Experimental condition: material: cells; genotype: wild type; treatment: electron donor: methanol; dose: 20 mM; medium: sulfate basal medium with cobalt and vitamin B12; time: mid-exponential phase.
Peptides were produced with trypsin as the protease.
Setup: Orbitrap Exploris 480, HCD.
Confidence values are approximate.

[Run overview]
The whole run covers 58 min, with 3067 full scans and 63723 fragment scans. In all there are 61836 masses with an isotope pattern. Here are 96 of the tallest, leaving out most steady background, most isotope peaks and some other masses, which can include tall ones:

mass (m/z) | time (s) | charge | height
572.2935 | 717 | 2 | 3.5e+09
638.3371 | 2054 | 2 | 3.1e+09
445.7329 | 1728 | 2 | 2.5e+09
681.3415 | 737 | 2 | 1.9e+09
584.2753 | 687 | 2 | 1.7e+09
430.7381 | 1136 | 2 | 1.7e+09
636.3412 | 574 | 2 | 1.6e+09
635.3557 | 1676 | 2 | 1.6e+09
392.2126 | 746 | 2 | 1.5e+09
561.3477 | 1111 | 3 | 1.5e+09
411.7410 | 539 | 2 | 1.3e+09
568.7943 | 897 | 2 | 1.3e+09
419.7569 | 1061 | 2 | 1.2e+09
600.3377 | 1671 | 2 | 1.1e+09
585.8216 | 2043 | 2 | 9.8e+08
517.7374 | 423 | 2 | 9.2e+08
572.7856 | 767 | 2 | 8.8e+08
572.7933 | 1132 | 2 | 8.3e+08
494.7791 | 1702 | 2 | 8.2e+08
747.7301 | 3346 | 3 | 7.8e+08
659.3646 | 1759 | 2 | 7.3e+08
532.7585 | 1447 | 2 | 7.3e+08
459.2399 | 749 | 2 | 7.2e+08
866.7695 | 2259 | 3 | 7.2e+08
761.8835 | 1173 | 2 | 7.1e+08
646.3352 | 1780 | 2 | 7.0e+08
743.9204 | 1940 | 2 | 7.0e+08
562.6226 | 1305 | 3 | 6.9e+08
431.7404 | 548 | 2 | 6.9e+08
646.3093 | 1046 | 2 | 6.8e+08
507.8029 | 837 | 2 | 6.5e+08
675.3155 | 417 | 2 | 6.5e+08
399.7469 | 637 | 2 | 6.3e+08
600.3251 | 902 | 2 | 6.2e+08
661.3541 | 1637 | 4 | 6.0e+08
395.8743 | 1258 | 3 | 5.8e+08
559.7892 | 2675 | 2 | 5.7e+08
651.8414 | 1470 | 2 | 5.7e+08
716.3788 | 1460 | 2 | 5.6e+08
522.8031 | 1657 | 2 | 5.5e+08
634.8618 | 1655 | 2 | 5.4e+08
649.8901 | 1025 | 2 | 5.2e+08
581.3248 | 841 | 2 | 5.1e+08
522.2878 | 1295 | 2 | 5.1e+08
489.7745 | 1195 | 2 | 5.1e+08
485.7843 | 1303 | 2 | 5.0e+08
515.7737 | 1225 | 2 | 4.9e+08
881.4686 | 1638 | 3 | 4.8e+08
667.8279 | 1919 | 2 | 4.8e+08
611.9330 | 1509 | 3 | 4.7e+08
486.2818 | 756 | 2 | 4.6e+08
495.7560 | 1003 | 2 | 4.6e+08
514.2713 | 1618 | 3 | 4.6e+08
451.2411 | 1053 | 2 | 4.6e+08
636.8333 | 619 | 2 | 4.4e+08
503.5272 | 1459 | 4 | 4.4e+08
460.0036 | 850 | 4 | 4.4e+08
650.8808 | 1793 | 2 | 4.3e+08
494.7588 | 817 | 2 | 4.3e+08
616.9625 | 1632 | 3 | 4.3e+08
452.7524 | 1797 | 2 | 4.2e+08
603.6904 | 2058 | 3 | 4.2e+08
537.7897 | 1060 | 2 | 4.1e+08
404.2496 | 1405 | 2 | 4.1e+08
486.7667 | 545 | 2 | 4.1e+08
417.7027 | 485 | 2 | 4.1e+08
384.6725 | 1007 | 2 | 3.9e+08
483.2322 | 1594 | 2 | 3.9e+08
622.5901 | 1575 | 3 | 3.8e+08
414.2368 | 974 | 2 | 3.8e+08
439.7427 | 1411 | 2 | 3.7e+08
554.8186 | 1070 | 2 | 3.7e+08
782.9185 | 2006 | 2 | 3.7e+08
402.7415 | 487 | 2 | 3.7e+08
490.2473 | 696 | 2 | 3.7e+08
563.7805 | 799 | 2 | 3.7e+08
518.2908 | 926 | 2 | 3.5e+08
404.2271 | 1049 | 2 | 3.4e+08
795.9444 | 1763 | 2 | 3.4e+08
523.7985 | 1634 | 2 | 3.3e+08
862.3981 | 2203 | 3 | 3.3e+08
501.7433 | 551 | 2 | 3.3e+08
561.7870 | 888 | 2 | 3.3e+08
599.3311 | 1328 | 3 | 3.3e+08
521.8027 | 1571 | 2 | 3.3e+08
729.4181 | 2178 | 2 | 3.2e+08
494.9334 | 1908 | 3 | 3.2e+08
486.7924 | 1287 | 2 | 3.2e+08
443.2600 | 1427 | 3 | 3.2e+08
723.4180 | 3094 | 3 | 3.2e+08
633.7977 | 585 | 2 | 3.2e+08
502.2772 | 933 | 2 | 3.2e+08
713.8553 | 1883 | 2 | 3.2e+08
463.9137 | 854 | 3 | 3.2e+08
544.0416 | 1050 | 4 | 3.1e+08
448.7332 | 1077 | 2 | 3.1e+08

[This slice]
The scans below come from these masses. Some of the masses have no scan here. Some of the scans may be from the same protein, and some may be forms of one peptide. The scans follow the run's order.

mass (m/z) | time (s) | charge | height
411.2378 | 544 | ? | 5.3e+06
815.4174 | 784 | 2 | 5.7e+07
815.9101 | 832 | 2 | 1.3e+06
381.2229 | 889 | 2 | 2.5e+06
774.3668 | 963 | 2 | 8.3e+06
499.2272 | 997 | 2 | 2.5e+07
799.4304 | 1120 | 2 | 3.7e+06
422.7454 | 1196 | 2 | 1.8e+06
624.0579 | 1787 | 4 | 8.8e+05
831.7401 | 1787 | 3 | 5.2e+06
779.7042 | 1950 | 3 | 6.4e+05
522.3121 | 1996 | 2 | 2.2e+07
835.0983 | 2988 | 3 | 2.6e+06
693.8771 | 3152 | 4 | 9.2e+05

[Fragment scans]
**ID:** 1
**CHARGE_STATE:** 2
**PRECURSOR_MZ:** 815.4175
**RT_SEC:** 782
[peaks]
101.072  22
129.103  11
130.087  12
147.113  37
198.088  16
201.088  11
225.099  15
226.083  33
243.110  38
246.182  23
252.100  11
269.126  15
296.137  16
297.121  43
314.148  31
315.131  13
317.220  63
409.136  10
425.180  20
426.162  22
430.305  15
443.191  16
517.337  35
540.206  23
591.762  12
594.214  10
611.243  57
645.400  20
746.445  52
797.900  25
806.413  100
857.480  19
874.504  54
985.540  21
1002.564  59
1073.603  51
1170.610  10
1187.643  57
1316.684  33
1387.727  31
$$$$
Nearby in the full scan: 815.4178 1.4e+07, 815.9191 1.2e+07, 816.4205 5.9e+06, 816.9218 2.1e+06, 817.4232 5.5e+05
Ranked matches: {"QNAENAQQTQSIAVK": "almost certain"}
Peak annotations: {"a1": 101.072, "y1-H2O": 129.103, "y1-NH3": 130.087, "y1": 147.113, "internal AE": 201.088, "b2-H2O": 225.099, "b2-NH3": 226.083, "b2": 243.110, "y2": 246.182, "b3-H2O": 296.137, "b3-NH3": 297.121, "b3": 314.148, "internal NAE": 315.131, "y3": 317.220, "b4-H2O": 425.180, "b4-NH3": 426.162, "y4": 430.305, "b4": 443.191, "y5": 517.337, "b5-NH3": 540.206, "b6-NH3": 611.243, "y6": 645.400, "y7": 746.445, "p-H2O 2+": 806.413, "y8-NH3": 857.480, "y8": 874.504, "y9-NH3": 985.540, "y9": 1002.564, "y10": 1073.603, "y11-NH3": 1170.610, "y11": 1187.643, "y12": 1316.684, "y13": 1387.727}

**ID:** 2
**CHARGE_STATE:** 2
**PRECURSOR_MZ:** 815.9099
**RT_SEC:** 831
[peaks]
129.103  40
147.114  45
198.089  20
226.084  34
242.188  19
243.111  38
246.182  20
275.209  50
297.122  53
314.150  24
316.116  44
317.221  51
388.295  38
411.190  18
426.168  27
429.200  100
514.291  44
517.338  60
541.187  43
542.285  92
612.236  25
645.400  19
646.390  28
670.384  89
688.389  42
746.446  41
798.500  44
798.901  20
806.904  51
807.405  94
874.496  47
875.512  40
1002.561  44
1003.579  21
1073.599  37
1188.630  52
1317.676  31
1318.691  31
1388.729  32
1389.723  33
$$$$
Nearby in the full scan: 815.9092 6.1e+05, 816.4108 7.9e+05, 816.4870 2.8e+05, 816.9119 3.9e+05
Relative to scan 1, the neutral mass is about 0.98 Da heavier. The peaks in common include that scan's y2, y3, y5, y6, y7, y8, y9 and y10. Shifted by that mass: scan 1's y11 to 1188.630, y12 to 1317.676, y13 to 1388.729.
Ranked matches: {"QNAEN[Deamidated]AQQTQSIAVK": "almost certain"}
Peak annotations: {"y1-H2O": 129.103, "y1": 147.114, "b2-NH3": 226.084, "b2": 243.111, "y2": 246.182, "b3-NH3": 297.122, "b3": 314.150, "internal AEN[Deamidated]": 316.116, "y3": 317.221, "b4-NH3": 426.168, "y5": 517.338, "b5-NH3": 541.187, "b6-NH3": 612.236, "y6": 645.400, "y7": 746.446, "p-H2O 2+": 806.904, "p-NH3 2+": 807.405, "y8": 874.496, "y9": 1002.561, "y10": 1073.599, "y11": 1188.630, "y12": 1317.676, "y12 isotope": 1318.691, "y13": 1388.729, "y13 isotope": 1389.723}

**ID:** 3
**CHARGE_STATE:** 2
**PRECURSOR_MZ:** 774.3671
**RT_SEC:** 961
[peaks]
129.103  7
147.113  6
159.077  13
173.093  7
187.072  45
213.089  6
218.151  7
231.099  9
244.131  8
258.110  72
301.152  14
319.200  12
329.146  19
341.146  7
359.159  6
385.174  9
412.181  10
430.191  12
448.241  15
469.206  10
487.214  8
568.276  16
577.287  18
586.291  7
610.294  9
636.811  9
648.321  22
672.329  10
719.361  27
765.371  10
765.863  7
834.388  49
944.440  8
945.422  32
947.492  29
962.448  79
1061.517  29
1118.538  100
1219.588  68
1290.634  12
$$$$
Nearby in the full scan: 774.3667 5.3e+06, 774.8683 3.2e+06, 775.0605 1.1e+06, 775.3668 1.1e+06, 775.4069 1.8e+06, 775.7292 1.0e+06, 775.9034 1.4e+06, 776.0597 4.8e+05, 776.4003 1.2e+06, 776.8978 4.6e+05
Ranked matches: {"GEAATGVQDAAEETAK": "almost certain"}
Peak annotations: {"y1-H2O": 129.103, "y1": 147.113, "a2": 159.077, "internal AT": 173.093, "b2": 187.072, "internal ET-H2O": 213.089, "y2": 218.151, "internal ET": 231.099, "internal AAT": 244.131, "b3": 258.110, "a4": 301.152, "y3": 319.200, "b4": 329.146, "b5-H2O": 412.181, "b5": 430.191, "y4": 448.241, "b6-H2O": 469.206, "b6": 487.214, "b7-H2O": 568.276, "y5": 577.287, "b7": 586.291, "y12 2+": 610.294, "y13-H2O 2+": 636.811, "y6": 648.321, "y14-H2O 2+": 672.329, "y7": 719.361, "y8": 834.388, "y9-H2O": 944.440, "y9-NH3": 945.422, "y9": 962.448, "y10": 1061.517, "y11": 1118.538, "y12": 1219.588, "y13": 1290.634}

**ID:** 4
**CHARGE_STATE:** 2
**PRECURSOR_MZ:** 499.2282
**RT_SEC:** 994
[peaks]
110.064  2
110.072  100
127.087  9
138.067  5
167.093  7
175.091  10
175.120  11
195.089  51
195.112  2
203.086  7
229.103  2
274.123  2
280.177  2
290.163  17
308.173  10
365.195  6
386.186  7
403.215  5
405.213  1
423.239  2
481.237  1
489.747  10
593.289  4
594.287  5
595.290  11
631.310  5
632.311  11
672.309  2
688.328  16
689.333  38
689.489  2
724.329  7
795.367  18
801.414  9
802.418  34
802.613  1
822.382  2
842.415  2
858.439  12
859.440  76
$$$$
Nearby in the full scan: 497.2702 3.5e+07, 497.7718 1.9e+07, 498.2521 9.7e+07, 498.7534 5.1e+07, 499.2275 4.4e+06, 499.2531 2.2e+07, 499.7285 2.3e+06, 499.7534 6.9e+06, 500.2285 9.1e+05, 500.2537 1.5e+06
Ranked matches: {"AMAEGDFTR": "highly likely"}
Peak annotations: {"a2": 175.091, "y1": 175.120, "b2": 203.086, "b3": 274.123, "y3": 423.239, "y5": 595.290, "y6": 724.329, "y7": 795.367}

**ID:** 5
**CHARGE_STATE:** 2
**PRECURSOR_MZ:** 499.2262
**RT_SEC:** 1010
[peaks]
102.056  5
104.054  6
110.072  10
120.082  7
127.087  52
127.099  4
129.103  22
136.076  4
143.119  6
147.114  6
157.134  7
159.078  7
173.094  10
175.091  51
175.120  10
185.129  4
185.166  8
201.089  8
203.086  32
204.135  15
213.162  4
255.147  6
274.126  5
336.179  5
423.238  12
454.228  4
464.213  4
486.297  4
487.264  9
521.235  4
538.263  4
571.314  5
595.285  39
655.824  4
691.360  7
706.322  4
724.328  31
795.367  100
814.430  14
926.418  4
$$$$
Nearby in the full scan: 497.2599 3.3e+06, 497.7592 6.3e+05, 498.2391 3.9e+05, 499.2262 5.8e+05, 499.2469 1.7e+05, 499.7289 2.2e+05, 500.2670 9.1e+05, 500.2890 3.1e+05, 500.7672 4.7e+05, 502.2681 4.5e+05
Same precursor as scan 4 and at about the same time. The peaks in common include scan 4's b2, b3, y1, y3, y5, y6 and y7.
Ranked matches: {"AMAEGDFTR": "almost certain"}
Peak annotations: {"Imm-E": 102.056, "Imm-M": 104.054, "Imm-F": 120.082, "internal AE-CO": 173.094, "a2": 175.091, "y1": 175.120, "internal AE": 201.089, "b2": 203.086, "b3": 274.126, "y3": 423.238, "y4-NH3": 521.235, "y4": 538.263, "y5": 595.285, "y6-H2O": 706.322, "y6": 724.328, "y7": 795.367, "y8": 926.418}

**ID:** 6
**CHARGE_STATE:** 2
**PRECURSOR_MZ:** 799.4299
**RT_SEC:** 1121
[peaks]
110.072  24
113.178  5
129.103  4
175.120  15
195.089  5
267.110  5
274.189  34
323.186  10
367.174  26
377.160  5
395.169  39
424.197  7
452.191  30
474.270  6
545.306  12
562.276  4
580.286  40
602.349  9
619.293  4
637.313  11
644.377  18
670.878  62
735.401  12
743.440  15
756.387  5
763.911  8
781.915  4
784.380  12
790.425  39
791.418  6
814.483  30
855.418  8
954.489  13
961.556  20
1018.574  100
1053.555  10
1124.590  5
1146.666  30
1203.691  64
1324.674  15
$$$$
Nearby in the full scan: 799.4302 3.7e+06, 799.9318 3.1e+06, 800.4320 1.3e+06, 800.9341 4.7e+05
Ranked matches: {"AGEHGKGFAVVAAEVR": "almost certain"}
Peak annotations: {"Imm-H": 110.072, "y1": 175.120, "internal HG": 195.089, "internal EH": 267.110, "y2": 274.189, "internal HGK": 323.186, "a4": 367.174, "b4-H2O": 377.160, "b4": 395.169, "a5": 424.197, "b5": 452.191, "y4": 474.270, "y5": 545.306, "b6-H2O": 562.276, "b6": 580.286, "y12 2+": 602.349, "b7-H2O": 619.293, "b7": 637.313, "y6": 644.377, "y13 2+": 670.878, "y14 2+": 735.401, "y7": 743.440, "a8": 756.387, "y15 2+": 763.911, "b8": 784.380, "p-H2O 2+": 790.425, "y8": 814.483, "b9": 855.418, "b10": 954.489, "y9": 961.556, "y10": 1018.574, "b11": 1053.555, "b12": 1124.590, "y11": 1146.666, "y12": 1203.691, "b14": 1324.674}

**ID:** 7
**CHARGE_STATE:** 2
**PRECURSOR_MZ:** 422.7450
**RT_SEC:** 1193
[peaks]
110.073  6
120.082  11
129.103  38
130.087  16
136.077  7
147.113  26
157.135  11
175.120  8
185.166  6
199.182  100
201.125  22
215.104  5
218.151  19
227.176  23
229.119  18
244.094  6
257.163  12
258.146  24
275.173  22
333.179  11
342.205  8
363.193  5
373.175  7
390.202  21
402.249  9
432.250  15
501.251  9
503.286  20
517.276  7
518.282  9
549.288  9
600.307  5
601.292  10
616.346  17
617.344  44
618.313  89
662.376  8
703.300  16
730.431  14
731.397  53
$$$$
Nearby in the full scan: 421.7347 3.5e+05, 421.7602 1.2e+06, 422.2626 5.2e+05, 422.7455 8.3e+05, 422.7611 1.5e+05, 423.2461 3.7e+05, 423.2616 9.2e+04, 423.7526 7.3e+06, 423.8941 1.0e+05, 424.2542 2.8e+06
Ranked matches: {"LLDIDQK": "almost certain"}
Peak annotations: {"y1-H2O": 129.103, "y1-NH3": 130.087, "y1": 147.113, "a2": 199.182, "internal LD-CO": 201.125, "b2": 227.176, "internal LD": 229.119, "internal DQ": 244.094, "y2-H2O": 257.163, "y2-NH3": 258.146, "y2": 275.173, "b3": 342.205, "y3-NH3": 373.175, "y3": 390.202, "y4": 503.286, "y5-H2O": 600.307, "y5-NH3": 601.292, "y5": 618.313, "y6": 731.397}

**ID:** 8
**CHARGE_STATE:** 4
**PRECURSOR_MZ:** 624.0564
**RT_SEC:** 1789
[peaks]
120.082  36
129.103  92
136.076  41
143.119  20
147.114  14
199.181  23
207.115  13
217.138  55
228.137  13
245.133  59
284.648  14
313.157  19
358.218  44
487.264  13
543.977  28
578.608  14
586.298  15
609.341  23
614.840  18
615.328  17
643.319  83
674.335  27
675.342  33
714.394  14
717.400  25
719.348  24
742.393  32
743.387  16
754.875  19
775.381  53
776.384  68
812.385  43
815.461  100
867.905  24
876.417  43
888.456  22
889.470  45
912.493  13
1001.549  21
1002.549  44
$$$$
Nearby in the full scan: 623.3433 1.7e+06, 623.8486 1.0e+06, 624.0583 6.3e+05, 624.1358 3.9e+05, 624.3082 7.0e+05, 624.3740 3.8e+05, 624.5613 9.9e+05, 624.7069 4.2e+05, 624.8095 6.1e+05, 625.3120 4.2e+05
Ranked matches: {"RGEAATGVQDAAEETAKAAMDATTK": "highly likely"}
Peak annotations: {"y1-H2O": 129.103, "y1": 147.114, "b6-H2O 2+": 284.648, "b7-H2O 2+": 313.157, "b6": 586.298, "a7": 615.328, "b7": 643.319, "a8": 714.394, "y14 2+": 719.348, "b8": 742.393, "y15 2+": 754.875, "y16 2+": 812.385, "y17-NH3 2+": 867.905, "y17 2+": 876.417}

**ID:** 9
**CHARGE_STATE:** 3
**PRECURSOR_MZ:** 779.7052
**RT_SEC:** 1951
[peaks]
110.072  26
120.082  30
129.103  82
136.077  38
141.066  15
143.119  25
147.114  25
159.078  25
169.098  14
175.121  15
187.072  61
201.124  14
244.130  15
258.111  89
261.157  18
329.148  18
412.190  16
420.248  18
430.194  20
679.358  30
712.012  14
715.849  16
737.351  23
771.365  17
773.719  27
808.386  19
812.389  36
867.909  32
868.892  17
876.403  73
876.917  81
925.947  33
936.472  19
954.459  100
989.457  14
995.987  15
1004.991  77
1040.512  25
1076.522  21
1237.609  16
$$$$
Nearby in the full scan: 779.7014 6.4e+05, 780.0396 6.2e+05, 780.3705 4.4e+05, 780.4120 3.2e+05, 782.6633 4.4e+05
Compared with scan 8, this peptide measures about 156.10 Da lighter. The peaks in common include scan 8's y1, y16 2+ and y17 2+. Shifted by that mass: scan 8's b6 to 430.194 (b5 here).
Ranked matches: {"GEAATGVQDAAEETAKAAMDATTK": "almost certain"}
Peak annotations: {"y1-H2O": 129.103, "y1": 147.114, "a2": 159.078, "b2": 187.072, "internal AAT": 244.130, "b3": 258.111, "b4": 329.148, "b5-H2O": 412.190, "y4": 420.248, "b5": 430.194, "y7": 737.351, "y8": 808.386, "y16 2+": 812.389, "y17-NH3 2+": 867.909, "y17 2+": 876.403, "y18 2+": 925.947, "y9": 936.472, "y19 2+": 954.459, "y20-H2O 2+": 995.987, "y20 2+": 1004.991, "y21 2+": 1040.512, "y12": 1237.609}

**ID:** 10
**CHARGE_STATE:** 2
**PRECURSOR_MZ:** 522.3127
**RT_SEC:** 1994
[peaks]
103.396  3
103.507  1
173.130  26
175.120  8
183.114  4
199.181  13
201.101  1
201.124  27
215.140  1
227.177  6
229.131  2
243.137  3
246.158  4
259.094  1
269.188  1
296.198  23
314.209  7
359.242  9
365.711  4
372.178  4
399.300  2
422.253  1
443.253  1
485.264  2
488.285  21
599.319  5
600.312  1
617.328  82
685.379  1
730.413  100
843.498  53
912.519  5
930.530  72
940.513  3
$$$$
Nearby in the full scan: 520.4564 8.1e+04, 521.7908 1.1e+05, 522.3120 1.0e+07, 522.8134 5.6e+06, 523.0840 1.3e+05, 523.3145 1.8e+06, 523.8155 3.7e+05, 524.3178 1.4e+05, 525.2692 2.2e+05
Ranked matches: {"ISIIEEIAR": "almost certain"}
Peak annotations: {"a2": 173.130, "y1": 175.120, "b2-H2O": 183.114, "internal II-CO": 199.181, "b2": 201.124, "internal IE-CO": 215.140, "internal II": 227.177, "y2-NH3": 229.131, "internal IE": 243.137, "y2": 246.158, "internal EE": 259.094, "b3-H2O": 296.198, "b3": 314.209, "y3": 359.242, "y6 2+": 365.711, "internal IEE": 372.178, "y7 2+": 422.253, "internal SIIE": 443.253, "internal IIEE": 485.264, "y4": 488.285, "y5-H2O": 599.319, "y5": 617.328, "b6": 685.379, "y6": 730.413, "y7": 843.498, "y8-H2O": 912.519, "y8": 930.530}

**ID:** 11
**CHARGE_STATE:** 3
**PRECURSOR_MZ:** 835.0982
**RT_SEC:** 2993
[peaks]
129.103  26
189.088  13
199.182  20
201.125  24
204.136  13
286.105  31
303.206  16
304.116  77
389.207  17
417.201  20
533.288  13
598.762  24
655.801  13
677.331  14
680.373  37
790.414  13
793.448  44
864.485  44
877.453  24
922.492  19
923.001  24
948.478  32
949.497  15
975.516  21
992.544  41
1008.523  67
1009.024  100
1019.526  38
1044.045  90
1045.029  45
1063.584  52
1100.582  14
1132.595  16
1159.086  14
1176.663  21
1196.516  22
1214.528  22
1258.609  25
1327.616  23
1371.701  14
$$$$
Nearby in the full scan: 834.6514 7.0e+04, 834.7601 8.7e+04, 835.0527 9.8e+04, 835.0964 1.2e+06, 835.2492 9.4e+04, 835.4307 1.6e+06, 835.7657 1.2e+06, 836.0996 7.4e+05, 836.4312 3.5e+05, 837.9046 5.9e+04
Ranked matches: {"LLDIDQKDEMGILAASLNEMVGK": "highly likely"}
Peak annotations: {"y1-H2O": 129.103, "a2": 199.182, "y2": 204.136, "y3": 303.206, "y6": 677.331, "b6-H2O": 680.373, "y7": 790.414, "y8": 877.453, "y9": 948.478, "y10": 1019.526, "y11": 1132.595, "b11": 1258.609, "b12": 1371.701}

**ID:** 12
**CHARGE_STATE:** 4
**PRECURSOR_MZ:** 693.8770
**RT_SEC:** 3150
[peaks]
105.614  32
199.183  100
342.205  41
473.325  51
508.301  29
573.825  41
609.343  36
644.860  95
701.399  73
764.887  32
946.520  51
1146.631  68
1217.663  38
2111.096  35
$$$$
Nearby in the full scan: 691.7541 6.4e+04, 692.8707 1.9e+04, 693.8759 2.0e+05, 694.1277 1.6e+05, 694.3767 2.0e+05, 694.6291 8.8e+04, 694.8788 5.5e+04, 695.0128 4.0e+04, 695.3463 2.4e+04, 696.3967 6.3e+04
Ranked matches: {"LLDIDQKDEMGILAASLNEMVGKLR": "highly likely"}
Peak annotations: {"a2": 199.183, "b3": 342.205, "y4": 473.325, "y10 2+": 573.825, "y11 2+": 609.343, "y12 2+": 644.860, "y13 2+": 701.399, "y8": 946.520, "y10": 1146.631, "y11": 1217.663}

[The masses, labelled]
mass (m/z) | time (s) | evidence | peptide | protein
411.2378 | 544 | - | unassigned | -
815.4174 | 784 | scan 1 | QNAENAQQTQSIAVK | Chemotaxis protein (A0A4P6HLF4)
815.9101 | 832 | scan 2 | QNAEN[Deamidated]AQQTQSIAVK | Chemotaxis protein (A0A4P6HLF4)
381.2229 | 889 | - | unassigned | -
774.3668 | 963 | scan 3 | GEAATGVQDAAEETAK | Chemotaxis protein (A0A4P6HLF4)
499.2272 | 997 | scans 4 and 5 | AMAEGDFTR | Chemotaxis protein (A0A4P6HLF4)
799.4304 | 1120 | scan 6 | AGEHGKGFAVVAAEVR | Chemotaxis protein (A0A4P6HLF4)
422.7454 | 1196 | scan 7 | LLDIDQK | Chemotaxis protein (A0A4P6HLF4)
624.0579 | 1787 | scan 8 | RGEAATGVQDAAEETAKAAMDATTK | Chemotaxis protein (A0A4P6HLF4)
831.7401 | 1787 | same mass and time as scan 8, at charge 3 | RGEAATGVQDAAEETAKAAMDATTK | Chemotaxis protein (A0A4P6HLF4)
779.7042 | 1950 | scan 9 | GEAATGVQDAAEETAKAAMDATTK | Chemotaxis protein (A0A4P6HLF4)
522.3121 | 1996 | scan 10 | ISIIEEIAR | Chemotaxis protein (A0A4P6HLF4)
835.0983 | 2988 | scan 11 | LLDIDQKDEMGILAASLNEMVGK | Chemotaxis protein (A0A4P6HLF4)
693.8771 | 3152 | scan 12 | LLDIDQKDEMGILAASLNEMVGKLR | Chemotaxis protein (A0A4P6HLF4)

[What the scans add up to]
- Scans 1, 2, 3, 4, 5, 6, 7, 8, 9, 10, 11 and 12: 10 peptides of Chemotaxis protein (C3Y92_12585, A0A4P6HLF4, Solidesulfovibrio carbinolicus). These scans cover residues 276-300, 351-384, 438-452, 478-486 and 502-517 of its 677 residues.